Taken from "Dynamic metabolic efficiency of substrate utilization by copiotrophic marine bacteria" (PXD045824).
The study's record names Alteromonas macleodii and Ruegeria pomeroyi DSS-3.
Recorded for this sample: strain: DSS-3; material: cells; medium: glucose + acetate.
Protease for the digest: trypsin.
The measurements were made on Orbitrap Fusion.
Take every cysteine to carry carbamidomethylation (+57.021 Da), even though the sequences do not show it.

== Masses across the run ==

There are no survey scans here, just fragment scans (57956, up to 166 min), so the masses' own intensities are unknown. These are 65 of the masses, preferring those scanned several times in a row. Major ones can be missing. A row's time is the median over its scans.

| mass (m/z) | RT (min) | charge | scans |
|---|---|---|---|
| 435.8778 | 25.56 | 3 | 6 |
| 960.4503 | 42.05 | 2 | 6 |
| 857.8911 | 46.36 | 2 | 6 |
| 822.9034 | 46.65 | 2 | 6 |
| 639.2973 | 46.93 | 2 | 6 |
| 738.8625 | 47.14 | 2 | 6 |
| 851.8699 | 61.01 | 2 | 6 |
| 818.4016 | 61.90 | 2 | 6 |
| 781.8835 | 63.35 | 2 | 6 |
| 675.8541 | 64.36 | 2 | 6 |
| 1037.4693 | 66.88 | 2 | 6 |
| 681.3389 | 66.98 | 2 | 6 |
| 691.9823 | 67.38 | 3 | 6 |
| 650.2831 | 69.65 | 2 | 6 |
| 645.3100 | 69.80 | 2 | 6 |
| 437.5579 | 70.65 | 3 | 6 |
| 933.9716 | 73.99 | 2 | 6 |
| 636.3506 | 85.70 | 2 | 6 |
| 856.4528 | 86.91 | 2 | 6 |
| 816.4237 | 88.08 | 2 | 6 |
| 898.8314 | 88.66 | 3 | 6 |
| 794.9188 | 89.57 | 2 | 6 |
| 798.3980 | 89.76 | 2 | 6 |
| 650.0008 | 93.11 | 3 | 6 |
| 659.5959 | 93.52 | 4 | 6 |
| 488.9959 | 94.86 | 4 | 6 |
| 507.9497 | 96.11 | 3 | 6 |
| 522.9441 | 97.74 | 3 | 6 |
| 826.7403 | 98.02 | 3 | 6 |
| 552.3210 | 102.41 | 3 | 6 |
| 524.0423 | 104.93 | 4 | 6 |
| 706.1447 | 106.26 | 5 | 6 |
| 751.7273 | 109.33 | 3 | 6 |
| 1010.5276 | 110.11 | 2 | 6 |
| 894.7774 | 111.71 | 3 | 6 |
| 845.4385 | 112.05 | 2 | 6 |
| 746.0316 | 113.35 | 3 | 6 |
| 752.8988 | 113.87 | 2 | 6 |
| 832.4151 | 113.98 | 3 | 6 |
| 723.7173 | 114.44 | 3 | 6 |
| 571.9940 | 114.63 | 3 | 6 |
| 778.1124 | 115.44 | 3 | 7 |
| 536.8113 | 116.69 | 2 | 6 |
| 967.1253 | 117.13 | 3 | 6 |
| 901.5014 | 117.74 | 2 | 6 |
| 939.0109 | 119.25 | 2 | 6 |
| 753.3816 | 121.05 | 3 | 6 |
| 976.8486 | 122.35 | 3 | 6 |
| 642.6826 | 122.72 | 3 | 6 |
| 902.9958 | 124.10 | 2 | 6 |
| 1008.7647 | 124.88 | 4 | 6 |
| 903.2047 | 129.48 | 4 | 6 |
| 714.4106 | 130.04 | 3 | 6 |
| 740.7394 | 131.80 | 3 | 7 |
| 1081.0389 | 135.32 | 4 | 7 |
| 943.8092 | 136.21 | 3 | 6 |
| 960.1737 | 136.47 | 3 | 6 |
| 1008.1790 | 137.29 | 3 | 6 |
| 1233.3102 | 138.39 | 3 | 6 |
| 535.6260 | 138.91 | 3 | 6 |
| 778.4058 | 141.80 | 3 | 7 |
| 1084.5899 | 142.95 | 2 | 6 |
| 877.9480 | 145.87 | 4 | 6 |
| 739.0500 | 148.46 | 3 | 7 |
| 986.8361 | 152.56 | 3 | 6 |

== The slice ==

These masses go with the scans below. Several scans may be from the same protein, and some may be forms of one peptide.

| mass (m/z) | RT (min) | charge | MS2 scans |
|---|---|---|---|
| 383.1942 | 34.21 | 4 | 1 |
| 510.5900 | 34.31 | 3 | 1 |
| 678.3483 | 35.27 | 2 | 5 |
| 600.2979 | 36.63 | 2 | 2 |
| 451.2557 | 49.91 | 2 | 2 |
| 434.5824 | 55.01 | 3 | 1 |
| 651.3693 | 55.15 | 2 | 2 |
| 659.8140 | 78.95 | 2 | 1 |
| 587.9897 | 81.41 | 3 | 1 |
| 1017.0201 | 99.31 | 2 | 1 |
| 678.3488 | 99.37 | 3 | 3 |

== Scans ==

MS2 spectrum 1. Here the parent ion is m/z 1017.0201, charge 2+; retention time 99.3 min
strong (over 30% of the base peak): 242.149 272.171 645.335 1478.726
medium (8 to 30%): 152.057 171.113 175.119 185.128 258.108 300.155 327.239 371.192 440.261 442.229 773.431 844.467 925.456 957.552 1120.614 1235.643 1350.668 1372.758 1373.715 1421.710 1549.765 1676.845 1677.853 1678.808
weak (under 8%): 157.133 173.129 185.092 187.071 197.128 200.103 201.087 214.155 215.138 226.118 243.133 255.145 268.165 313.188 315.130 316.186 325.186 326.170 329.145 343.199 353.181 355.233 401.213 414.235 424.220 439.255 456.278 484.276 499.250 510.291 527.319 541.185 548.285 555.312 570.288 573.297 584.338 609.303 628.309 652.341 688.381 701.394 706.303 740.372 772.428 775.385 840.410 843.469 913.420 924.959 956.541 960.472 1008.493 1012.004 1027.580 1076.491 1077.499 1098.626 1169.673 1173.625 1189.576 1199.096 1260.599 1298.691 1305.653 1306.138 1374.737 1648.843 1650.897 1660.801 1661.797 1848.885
Interpreted peaks: 157.133 -> a2, 171.113 -> GL internal, 175.119 -> y1, 185.128 -> b2, 200.103 -> AGA internal, 201.087 -> EA internal, 214.155 -> a3, 215.138 -> LE-CO internal, 242.149 -> b3, 243.133 -> LE internal, 255.145 -> y2-NH3, 272.171 -> y2, 300.155 -> GLE internal, 315.130 -> AGAD internal, 327.239 -> a4, 329.145 -> EAGA internal, 355.233 -> b4, 371.192 -> AGLE internal, 401.213 -> y3, 456.278 -> a5, 484.276 -> b5, 527.319 -> a6, 548.285 -> y4, 555.312 -> b6, 628.309 -> y5-NH3, 645.335 -> y5, 773.431 -> y6, 775.385 -> y14^2, 844.467 -> y7, 913.420 -> b10, 924.959 -> y17^2, 925.456 -> y17^2+i, 957.552 -> y8, 960.472 -> y18^2, 1076.491 -> b11, 1077.499 -> b11+i, 1120.614 -> y9, 1189.576 -> b12, 1235.643 -> y10, 1260.599 -> b13, 1350.668 -> y11, 1421.710 -> y12, 1478.726 -> y13, 1549.765 -> y14, 1660.801 -> y15-H2O, 1661.797 -> y15-H2O+i, 1678.808 -> y15
Interpretation: IAGLEAGADDYLAKPFEPR (99%)
Protein: DNA-binding response regulator PetR (petR, Q5LX38)
Likely interfering peptide: GEAEYDAEAAALAANNLAAAK/2 at m/z 1017.49, with 187.071 -> b2, 258.108 -> b3, 701.394 -> y7, 772.428 -> y8, 843.469 -> y9, 1098.626 -> y12

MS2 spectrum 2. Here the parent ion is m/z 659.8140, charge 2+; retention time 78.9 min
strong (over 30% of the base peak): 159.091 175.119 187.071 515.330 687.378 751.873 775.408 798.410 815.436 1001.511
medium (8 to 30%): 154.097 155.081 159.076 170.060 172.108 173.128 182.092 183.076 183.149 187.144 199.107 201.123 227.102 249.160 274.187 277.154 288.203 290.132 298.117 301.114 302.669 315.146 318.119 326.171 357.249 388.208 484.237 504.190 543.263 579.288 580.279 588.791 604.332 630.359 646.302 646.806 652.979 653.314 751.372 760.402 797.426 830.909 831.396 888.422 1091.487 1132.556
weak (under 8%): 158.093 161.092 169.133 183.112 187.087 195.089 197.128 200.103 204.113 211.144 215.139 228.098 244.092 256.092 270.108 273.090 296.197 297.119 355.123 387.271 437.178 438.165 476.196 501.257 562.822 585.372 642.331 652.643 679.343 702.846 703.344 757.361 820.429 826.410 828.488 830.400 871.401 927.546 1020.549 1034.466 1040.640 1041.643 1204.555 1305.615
Interpreted peaks: 158.093 -> y1-NH3, 159.076 -> a2, 159.091 -> imm(W), 175.119 -> y1, 187.071 -> b2, 244.092 -> DQ internal, 274.187 -> y2, 301.114 -> QGD internal, 315.146 -> WQ internal, 387.271 -> y3, 476.196 -> a4, 501.257 -> y8^2, 504.190 -> b4, 515.330 -> y4, 630.359 -> y5, 687.378 -> y6, 797.426 -> y7-H2O, 798.410 -> y7-NH3, 815.436 -> y7, 1001.511 -> y8, 1132.556 -> y9
Interpretation: GEMWQGDQLVR (99%)
Protein: DNA-binding response regulator PetR (petR, Q5LX38)
Likely interfering peptide: VTIADTATLGYNDVSHGSR/3 at m/z 659.66, with 201.123 -> b2, 543.263 -> y5, 642.331 -> y6, 757.361 -> y7, 871.401 -> y8, 1034.466 -> y9, 1091.487 -> y10, 1305.615 -> y12

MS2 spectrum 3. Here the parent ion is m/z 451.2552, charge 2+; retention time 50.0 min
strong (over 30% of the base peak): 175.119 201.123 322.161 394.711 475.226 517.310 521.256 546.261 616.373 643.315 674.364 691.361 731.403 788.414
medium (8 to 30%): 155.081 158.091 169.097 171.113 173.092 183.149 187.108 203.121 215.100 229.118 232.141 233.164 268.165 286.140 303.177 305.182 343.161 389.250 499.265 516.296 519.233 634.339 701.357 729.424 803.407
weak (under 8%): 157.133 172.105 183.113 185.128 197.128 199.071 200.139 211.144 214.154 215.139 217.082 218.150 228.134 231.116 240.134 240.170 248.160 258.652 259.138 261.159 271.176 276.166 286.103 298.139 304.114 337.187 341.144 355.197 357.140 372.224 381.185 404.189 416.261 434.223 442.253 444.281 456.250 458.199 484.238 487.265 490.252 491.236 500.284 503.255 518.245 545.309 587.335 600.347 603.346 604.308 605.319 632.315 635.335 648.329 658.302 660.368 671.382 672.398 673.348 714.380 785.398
Interpreted peaks: 183.149 -> a2, 200.139 -> y2-H2O, 201.123 -> y2-NH3, 211.144 -> b2, 218.150 -> y2, 240.170 -> a3, 268.165 -> b3, 286.103 -> SES-H2O internal, 304.114 -> SES internal, 305.182 -> y3, 355.197 -> PGIS internal, 394.711 -> y8^2, 434.223 -> y4, 484.238 -> PGISE internal, 521.256 -> y5, 634.339 -> y6, 673.348 -> y7-H2O, 691.361 -> y7, 788.414 -> y8
Interpretation: LPGISESAK (90%)

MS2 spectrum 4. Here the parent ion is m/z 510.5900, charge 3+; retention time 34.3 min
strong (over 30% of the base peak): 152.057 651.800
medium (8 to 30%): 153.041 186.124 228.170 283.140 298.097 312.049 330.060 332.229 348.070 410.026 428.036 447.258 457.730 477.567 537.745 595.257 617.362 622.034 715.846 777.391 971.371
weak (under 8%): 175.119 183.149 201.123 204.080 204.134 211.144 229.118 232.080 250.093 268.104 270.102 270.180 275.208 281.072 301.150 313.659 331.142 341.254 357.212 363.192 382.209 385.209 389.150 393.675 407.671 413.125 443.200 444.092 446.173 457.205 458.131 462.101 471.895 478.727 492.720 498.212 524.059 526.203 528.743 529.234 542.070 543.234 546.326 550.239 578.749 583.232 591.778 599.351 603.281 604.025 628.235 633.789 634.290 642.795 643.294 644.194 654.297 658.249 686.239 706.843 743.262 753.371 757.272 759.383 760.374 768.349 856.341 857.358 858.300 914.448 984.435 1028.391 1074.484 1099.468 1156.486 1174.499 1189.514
Interpreted peaks: 211.144 -> b2-NH3, 228.170 -> b2, 275.208 -> y2, 301.150 -> DGK internal, 331.142 -> CAV internal, 332.229 -> y3, 341.254 -> b3, 357.212 -> KLD internal, 389.150 -> LDC internal, 413.125 -> DCH internal, 446.173 -> CAVD internal, 447.258 -> y4, 457.205 -> b7^2, 457.730 -> y8^2, 458.131 -> CHC internal, 477.567 -> y12^3, 492.720 -> b8^2, 528.743 -> y9-H2O^2, 529.234 -> y9-NH3^2, 537.745 -> y9^2, 546.326 -> y5, 595.257 -> y10^2, 599.351 -> y6-H2O, 617.362 -> y6, 642.795 -> y11-H2O^2, 643.294 -> y11-NH3^2, 651.800 -> y11^2, 706.843 -> y12-H2O^2, 715.846 -> y12^2, 753.371 -> b6, 759.383 -> y7-H2O, 760.374 -> y7-NH3, 777.391 -> y7, 914.448 -> y8, 984.435 -> b8, 1074.484 -> y9, 1189.514 -> y10
Interpretation: VKLDCHCAVDGKK (99%)
Protein: MaoC domain protein (SPO3152, Q5LNQ1)

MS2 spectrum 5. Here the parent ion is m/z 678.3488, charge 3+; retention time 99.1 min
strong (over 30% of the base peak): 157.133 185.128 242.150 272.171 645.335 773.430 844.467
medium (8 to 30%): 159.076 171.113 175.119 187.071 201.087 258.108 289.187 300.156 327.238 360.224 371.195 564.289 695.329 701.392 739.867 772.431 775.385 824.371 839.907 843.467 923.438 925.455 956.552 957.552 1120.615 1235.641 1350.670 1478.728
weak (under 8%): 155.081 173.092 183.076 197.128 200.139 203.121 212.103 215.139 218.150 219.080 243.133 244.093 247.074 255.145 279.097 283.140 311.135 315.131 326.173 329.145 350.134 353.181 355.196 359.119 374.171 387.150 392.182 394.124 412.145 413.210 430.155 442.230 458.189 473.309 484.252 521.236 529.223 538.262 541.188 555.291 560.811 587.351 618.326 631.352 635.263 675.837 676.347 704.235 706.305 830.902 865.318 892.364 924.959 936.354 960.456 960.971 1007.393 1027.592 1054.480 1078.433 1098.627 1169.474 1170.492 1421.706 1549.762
Same neutral mass as scan 1, in a different charge state and at about the same time. The peaks in common include that scan's y9, y10, y11, y12, y13, y14, y14^2 and y17^2.
Interpreted peaks: 157.133 -> a2, 171.113 -> GL internal, 173.092 -> EA-CO internal, 175.119 -> y1, 183.076 -> EA-H2O internal, 185.128 -> b2, 200.139 -> AK internal, 201.087 -> EA internal, 215.139 -> LE-CO internal, 242.150 -> b3, 243.133 -> LE internal, 244.093 -> GAD internal, 255.145 -> y2-NH3, 272.171 -> y2, 279.097 -> DY internal, 300.156 -> GLE internal, 315.131 -> AGAD internal, 329.145 -> EAGA internal, 359.119 -> GADD internal, 371.195 -> AGLE internal, 374.171 -> PFE internal, 392.182 -> DYL internal, 394.124 -> DDY internal, 560.811 -> y9^2, 618.326 -> y10^2, 645.335 -> y5, 675.837 -> y11^2, 739.867 -> y13^2, 773.430 -> y6, 775.385 -> y14^2, 830.902 -> y15-H2O^2, 839.907 -> y15^2, 844.467 -> y7, 924.959 -> y17^2, 925.455 -> y17^2+i, 957.552 -> y8, 1120.615 -> y9, 1235.641 -> y10, 1350.670 -> y11, 1421.706 -> y12, 1478.728 -> y13, 1549.762 -> y14
Interpretation: IAGLEAGADDYLAKPFEPR (99%)
Protein: DNA-binding response regulator PetR (petR, Q5LX38)
Likely interfering peptide: GEAEYDAEAAALAANNLAAAK/3 at m/z 678.66, with 187.071 -> b2, 218.150 -> y2, 258.108 -> b3, 289.187 -> y3, 360.224 -> y4, 387.150 -> b4, 473.309 -> y5, 587.351 -> y6, 701.392 -> y7, 772.431 -> y8, 843.467 -> y9, 865.318 -> b8, 936.354 -> b9, 956.552 -> y10, 1007.393 -> b10, 1027.592 -> y11, 1078.433 -> b11, 1098.627 -> y12

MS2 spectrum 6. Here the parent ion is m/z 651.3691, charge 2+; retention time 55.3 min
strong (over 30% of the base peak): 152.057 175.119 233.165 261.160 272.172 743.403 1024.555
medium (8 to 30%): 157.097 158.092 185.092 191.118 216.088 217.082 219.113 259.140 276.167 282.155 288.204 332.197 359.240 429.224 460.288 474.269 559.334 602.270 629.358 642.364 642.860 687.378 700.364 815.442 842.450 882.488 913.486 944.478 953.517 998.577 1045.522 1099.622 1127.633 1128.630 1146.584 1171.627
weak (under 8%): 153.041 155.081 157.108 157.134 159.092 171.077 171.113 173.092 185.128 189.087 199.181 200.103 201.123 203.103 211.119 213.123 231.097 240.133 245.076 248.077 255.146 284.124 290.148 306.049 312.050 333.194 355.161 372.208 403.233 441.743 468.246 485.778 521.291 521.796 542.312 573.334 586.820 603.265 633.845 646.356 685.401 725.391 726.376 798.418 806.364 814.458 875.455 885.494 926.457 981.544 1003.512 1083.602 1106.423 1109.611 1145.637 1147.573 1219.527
Interpreted peaks: 155.081 -> PG internal, 157.108 -> y1-H2O, 157.134 -> AI-CO internal, 158.092 -> y1-NH3, 175.119 -> y1, 185.128 -> AI internal, 191.118 -> FA-CO internal, 219.113 -> FA internal, 233.165 -> a2, 259.140 -> y2-NH3, 261.160 -> b2, 276.167 -> y2, 284.124 -> PGE internal, 290.148 -> FAA internal, 332.197 -> b3, 355.161 -> PGEA internal, 372.208 -> y7^2, 403.233 -> b4, 441.743 -> y8-NH3^2, 460.288 -> y4, 468.246 -> PGEAI internal, 485.778 -> y9^2, 521.291 -> y10^2, 521.796 -> y10^2+i, 542.312 -> b5-NH3, 559.334 -> b5, 642.364 -> precursor-H2O^2, 642.860 -> precursor-NH3^2, 646.356 -> y6, 725.391 -> y7-H2O, 726.376 -> y7-NH3, 743.403 -> y7, 814.458 -> a8, 842.450 -> b8, 882.488 -> y8-NH3, 885.494 -> a9, 913.486 -> b9, 953.517 -> y9-NH3, 1024.555 -> y10-NH3, 1099.622 -> a11, 1109.611 -> b11-H2O, 1127.633 -> b11, 1128.630 -> b11+i, 1171.627 -> y11-NH3
Interpretation: IFAARPGEAITR (99%)
Protein: DNA-binding response regulator PetR (petR, Q5LX38)

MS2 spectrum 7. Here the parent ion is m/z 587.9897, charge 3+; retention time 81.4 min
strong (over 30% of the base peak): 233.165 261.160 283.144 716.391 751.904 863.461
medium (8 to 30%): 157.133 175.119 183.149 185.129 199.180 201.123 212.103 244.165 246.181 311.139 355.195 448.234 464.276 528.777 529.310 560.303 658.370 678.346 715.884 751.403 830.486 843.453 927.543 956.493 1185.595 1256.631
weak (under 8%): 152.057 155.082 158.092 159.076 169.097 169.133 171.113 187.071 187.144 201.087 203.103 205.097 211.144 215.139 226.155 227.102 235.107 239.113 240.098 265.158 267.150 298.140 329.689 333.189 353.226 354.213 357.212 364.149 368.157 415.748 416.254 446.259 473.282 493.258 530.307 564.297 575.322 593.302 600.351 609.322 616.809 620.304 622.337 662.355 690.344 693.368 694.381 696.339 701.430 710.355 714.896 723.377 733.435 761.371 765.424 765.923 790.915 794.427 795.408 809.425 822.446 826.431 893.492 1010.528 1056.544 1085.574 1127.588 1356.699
Interpreted peaks: 233.165 -> a2, 246.181 -> y2, 261.160 -> b2, 357.212 -> y3-H2O, 446.259 -> y4, 609.322 -> y5, 715.884 -> y13^2, 751.403 -> y14^2, 751.904 -> y14^2+i
Interpretation: FLAPVRPGDTVYAEVK (90%)
Protein: MaoC domain protein (SPO3152, Q5LNQ1)

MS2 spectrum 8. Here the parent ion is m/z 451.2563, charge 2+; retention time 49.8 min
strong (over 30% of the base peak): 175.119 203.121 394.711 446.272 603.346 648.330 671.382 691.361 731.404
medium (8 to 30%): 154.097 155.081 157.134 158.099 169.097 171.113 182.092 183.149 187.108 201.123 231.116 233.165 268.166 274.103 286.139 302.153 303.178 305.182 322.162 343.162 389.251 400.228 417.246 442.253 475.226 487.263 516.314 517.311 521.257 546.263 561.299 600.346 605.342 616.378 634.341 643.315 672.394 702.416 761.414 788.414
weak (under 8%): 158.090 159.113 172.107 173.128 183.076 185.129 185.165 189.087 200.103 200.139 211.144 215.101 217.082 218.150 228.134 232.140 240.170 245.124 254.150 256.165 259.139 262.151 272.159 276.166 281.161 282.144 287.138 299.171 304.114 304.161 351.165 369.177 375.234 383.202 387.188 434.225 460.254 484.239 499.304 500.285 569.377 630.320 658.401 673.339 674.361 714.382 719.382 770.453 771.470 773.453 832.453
Interpreted peaks: 158.090 -> y1-NH3, 171.113 -> b2, 175.119 -> y1, 259.139 -> y2-NH3, 276.166 -> y2, 286.139 -> b3, 389.251 -> y3, 442.253 -> precursor-H2O^2, 499.304 -> y4-H2O, 500.285 -> y4-NH3, 517.311 -> y4, 616.378 -> y5, 714.382 -> y6-NH3, 731.404 -> y6
Interpretation: AVDVQITR (85%); or QAVSVLER (10%)
More than one sequence is compatible with the scan.
Protein: DNA-binding response regulator PetR (petR, Q5LX38)
Likely interfering peptide: AAISDAISR/2 at m/z 452.25, with 256.165 -> b3, 262.151 -> y2, 375.234 -> y3, 446.272 -> y4, 561.299 -> y5, 648.330 -> y6, 761.414 -> y7, 832.453 -> y8

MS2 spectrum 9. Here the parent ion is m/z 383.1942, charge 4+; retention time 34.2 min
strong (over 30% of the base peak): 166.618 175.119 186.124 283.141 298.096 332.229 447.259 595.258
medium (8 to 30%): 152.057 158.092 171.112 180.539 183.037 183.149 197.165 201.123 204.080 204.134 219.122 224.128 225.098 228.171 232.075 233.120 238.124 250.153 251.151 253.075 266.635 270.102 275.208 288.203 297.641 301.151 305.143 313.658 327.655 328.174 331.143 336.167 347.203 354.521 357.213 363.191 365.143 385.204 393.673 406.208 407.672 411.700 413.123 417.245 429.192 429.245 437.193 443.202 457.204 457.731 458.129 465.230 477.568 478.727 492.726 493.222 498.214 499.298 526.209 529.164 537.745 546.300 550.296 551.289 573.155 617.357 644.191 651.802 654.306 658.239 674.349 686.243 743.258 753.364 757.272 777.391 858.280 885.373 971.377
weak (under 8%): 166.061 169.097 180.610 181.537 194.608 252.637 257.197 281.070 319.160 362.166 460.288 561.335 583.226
The same neutral mass as scan 4, in a different charge state and at about the same time. The peaks in common include scan 4's y4, y6, y7, y8^2, y9^2, y10^2, y11^2 and y12^3.
Interpreted peaks: 166.618 -> y3^2, 228.171 -> b2, 257.197 -> y2-H2O, 275.208 -> y2, 301.151 -> DGK internal, 331.143 -> CAV internal, 332.229 -> y3, 357.213 -> KLD internal, 413.123 -> DCH internal, 429.245 -> y4-H2O, 447.259 -> y4, 457.204 -> b7^2, 457.731 -> y8^2, 458.129 -> CHC internal, 477.568 -> y12^3, 492.726 -> b8^2, 526.209 -> LDCH internal, 529.164 -> CHCA internal, 537.745 -> y9^2, 573.155 -> DCHC internal, 595.258 -> y10^2, 617.357 -> y6, 651.802 -> y11^2, 753.364 -> b6, 777.391 -> y7
Interpretation: VKLDCHCAVDGKK (99%)
Protein: MaoC domain protein (SPO3152, Q5LNQ1)

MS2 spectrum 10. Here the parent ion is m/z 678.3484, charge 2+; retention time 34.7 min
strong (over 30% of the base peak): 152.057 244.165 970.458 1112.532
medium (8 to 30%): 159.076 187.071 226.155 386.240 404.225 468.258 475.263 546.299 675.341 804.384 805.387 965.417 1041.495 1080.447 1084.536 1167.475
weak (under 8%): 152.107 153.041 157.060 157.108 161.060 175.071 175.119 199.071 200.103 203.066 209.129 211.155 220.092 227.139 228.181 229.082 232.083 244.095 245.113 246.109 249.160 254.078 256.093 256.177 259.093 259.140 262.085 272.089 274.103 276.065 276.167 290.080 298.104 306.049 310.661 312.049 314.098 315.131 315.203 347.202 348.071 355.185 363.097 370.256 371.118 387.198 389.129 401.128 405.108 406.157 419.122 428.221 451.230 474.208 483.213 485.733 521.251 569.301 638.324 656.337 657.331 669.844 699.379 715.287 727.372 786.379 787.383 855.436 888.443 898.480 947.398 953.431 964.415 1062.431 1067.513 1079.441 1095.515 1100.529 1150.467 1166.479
Interpreted peaks: 226.155 -> y2-H2O, 227.139 -> y2-NH3, 228.181 -> a2, 244.165 -> y2, 256.177 -> b2, 315.131 -> AQD internal, 315.203 -> y3, 355.185 -> b7-H2O^2, 386.240 -> y4, 428.221 -> b8^2, 451.230 -> b4-NH3, 468.258 -> b4, 485.733 -> b9^2, 521.251 -> b10^2, 569.301 -> b5, 638.324 -> b6-H2O, 656.337 -> b6, 699.379 -> a7, 727.372 -> b7, 855.436 -> b8, 888.443 -> y9, 953.431 -> b9-NH3, 970.458 -> b9, 1041.495 -> b10, 1084.536 -> a11, 1095.515 -> b11-NH3, 1100.529 -> y11, 1112.532 -> b11
Interpretation: RVPDTSAQDAAPK (99%)
Protein: DNA-binding response regulator PetR (petR, Q5LX38)
Likely interfering peptide: DASDCEEAAGATR/2 at m/z 676.77, with 175.119 -> y1, 187.071 -> b2, 274.103 -> b3, 276.167 -> y2, 347.202 -> y3, 389.129 -> b4, 404.225 -> y4, 475.263 -> y5, 546.299 -> y6, 675.341 -> y7, 804.384 -> y8, 964.415 -> y9, 1079.441 -> y10, 1166.479 -> y11

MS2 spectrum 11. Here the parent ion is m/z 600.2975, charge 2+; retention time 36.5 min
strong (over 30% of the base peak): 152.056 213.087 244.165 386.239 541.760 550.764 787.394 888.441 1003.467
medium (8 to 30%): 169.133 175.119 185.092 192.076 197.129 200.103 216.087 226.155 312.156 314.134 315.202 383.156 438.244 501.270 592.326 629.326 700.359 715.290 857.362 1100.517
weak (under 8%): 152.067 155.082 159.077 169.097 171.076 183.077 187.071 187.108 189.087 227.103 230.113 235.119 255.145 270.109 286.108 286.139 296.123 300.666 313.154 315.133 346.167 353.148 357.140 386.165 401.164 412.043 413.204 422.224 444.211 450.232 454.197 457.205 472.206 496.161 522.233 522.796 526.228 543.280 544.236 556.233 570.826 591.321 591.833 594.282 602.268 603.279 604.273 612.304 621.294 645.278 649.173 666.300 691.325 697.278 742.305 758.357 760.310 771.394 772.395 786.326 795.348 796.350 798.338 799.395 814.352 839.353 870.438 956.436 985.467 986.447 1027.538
Against scan 10, this peptide measures about 156.10 Da lighter. Shared peaks include scan 10's y2, y3, y4, y9 and y11. Moved by the same mass: scan 10's b4 to 312.156 (b3 here), b5 to 413.204 (b4 here), b9 to 814.352 (b8 here), b11 to 956.436 (b10 here).
Interpreted peaks: 159.077 -> SA internal, 169.097 -> AP internal, 169.133 -> a2, 171.076 -> TS-H2O internal, 185.092 -> PD-CO internal, 187.071 -> DA internal, 189.087 -> TS internal, 197.129 -> b2, 200.103 -> AQ internal, 213.087 -> PD internal, 226.155 -> y2-H2O, 244.165 -> y2, 296.123 -> PDT-H2O internal, 312.156 -> b3, 314.134 -> PDT internal, 315.202 -> y3, 386.165 -> AQDA internal, 386.239 -> y4, 401.164 -> PDTS internal, 413.204 -> b4, 472.206 -> PDTSA internal, 501.270 -> y5, 541.760 -> y11-H2O^2, 550.764 -> y11^2, 612.304 -> y6-NH3, 629.326 -> y6, 700.359 -> y7, 787.394 -> y8, 796.350 -> b8-H2O, 814.352 -> b8, 870.438 -> y9-H2O, 888.441 -> y9, 956.436 -> b10, 985.467 -> y10-H2O, 986.447 -> y10-NH3, 1003.467 -> y10, 1100.517 -> y11
Interpretation: VPDTSAQDAAPK (99%)
Protein: DNA-binding response regulator PetR (petR, Q5LX38)

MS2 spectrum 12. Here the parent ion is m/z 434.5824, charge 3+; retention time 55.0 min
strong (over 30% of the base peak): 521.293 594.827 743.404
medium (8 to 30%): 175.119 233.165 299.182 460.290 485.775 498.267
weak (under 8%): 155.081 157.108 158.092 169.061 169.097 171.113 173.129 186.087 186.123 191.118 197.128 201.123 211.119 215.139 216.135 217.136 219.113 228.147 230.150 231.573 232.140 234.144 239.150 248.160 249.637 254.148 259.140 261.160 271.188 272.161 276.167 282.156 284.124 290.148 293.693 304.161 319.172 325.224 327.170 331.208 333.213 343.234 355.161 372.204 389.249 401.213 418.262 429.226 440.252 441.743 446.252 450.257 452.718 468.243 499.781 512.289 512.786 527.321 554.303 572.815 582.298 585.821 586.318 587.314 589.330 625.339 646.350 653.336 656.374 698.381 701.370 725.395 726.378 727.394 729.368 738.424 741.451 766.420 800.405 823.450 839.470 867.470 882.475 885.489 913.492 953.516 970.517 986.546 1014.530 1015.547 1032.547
Same neutral mass as scan 6, at another charge and at about the same time. The peaks in common include scan 6's y1, y2, y4, y6, y7, y7^2, y9^2 and y10^2.
Interpreted peaks: 155.081 -> PG internal, 157.108 -> y1-H2O, 158.092 -> y1-NH3, 175.119 -> y1, 186.123 -> y3-H2O^2, 191.118 -> FA-CO internal, 197.128 -> IT-H2O internal, 215.139 -> IT internal, 219.113 -> FA internal, 228.147 -> AR internal, 233.165 -> a2, 259.140 -> y2-NH3, 261.160 -> b2, 276.167 -> y2, 284.124 -> PGE internal, 290.148 -> FAA internal, 299.182 -> AAR internal, 355.161 -> PGEA internal, 372.204 -> y7^2, 389.249 -> y3, 441.743 -> y8-NH3^2, 446.252 -> FAAR internal, 450.257 -> y8^2, 460.290 -> y4, 468.243 -> PGEAI internal, 485.775 -> y9^2, 512.289 -> y10-H2O^2, 512.786 -> y10-NH3^2, 521.293 -> y10^2, 585.821 -> y11-H2O^2, 586.318 -> y11-NH3^2, 589.330 -> y5, 594.827 -> y11^2, 646.350 -> y6, 725.395 -> y7-H2O, 726.378 -> y7-NH3, 743.404 -> y7, 882.475 -> y8-NH3, 885.489 -> a9, 913.492 -> b9, 953.516 -> y9-NH3
Interpretation: IFAARPGEAITR (99%)
Protein: DNA-binding response regulator PetR (petR, Q5LX38)

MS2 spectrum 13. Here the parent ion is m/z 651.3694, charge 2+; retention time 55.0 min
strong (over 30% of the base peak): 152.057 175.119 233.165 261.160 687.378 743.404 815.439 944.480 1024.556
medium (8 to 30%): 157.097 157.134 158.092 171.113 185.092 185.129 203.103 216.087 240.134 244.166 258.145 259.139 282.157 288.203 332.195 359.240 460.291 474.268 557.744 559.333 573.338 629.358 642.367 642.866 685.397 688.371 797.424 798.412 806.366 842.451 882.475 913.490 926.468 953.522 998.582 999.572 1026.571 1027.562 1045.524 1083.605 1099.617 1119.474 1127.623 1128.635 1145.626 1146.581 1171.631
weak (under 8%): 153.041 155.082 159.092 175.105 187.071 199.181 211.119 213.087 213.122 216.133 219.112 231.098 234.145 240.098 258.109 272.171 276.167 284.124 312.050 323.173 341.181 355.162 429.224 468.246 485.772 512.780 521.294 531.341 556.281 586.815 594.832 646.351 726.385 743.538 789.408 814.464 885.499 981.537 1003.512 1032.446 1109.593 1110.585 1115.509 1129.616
The same precursor as scan 6 and at about the same time. Recurring here: that scan's b11, y1, y2, y4, y6, y7, y9^2 and y10^2.
Interpreted peaks: 155.082 -> PG internal, 157.134 -> AI-CO internal, 158.092 -> y1-NH3, 175.119 -> y1, 185.129 -> AI internal, 187.071 -> GE internal, 219.112 -> FA internal, 233.165 -> a2, 240.098 -> GEA-H2O internal, 258.109 -> GEA internal, 259.139 -> y2-NH3, 261.160 -> b2, 276.167 -> y2, 284.124 -> PGE internal, 332.195 -> b3, 355.162 -> PGEA internal, 460.291 -> y4, 468.246 -> PGEAI internal, 485.772 -> y9^2, 512.780 -> y10-NH3^2, 521.294 -> y10^2, 531.341 -> a5, 559.333 -> b5, 594.832 -> y11^2, 642.367 -> precursor-H2O^2, 642.866 -> precursor-H2O^2+i, 646.351 -> y6, 726.385 -> y7-NH3, 743.404 -> y7, 842.451 -> b8, 882.475 -> y8-NH3, 885.499 -> a9, 913.490 -> b9, 953.522 -> y9-NH3, 998.582 -> a10, 1024.556 -> y10-NH3, 1026.571 -> b10, 1110.585 -> b11-NH3, 1127.623 -> b11, 1128.635 -> b11+i, 1171.631 -> y11-NH3
Interpretation: IFAARPGEAITR (99%)
Protein: DNA-binding response regulator PetR (petR, Q5LX38)

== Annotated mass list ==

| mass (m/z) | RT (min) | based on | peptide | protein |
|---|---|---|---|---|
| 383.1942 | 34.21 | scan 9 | VKLDCHCAVDGKK | MaoC domain protein (Q5LNQ1) |
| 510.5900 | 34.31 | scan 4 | VKLDCHCAVDGKK | MaoC domain protein (Q5LNQ1) |
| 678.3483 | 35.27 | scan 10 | RVPDTSAQDAAPK | petR |
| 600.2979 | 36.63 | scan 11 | VPDTSAQDAAPK | petR |
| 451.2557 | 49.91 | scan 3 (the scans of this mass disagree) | LPGISESAK | - |
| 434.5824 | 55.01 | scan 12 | IFAARPGEAITR | petR |
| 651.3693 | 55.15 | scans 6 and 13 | IFAARPGEAITR | petR |
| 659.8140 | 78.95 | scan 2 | GEMWQGDQLVR | petR |
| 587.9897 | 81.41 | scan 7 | FLAPVRPGDTVYAEVK | MaoC domain protein (Q5LNQ1) |
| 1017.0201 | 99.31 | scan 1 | IAGLEAGADDYLAKPFEPR | petR |
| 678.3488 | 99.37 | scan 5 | IAGLEAGADDYLAKPFEPR | petR |

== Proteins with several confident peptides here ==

- Scans 1, 2, 5, 6, 8, 10, 11, 12 and 13: 6 peptides of DNA-binding response regulator PetR (petR, Q5LX38). These scans cover residues 92-110, 122-134, 148-158, 169-180 and 198-205 of its 233 residues.
- Scans 4, 7 and 9: 2 peptides of MaoC domain protein (SPO3152, Q5LNQ1). These scans cover residues 110-125 and 136-148 of its 164 residues.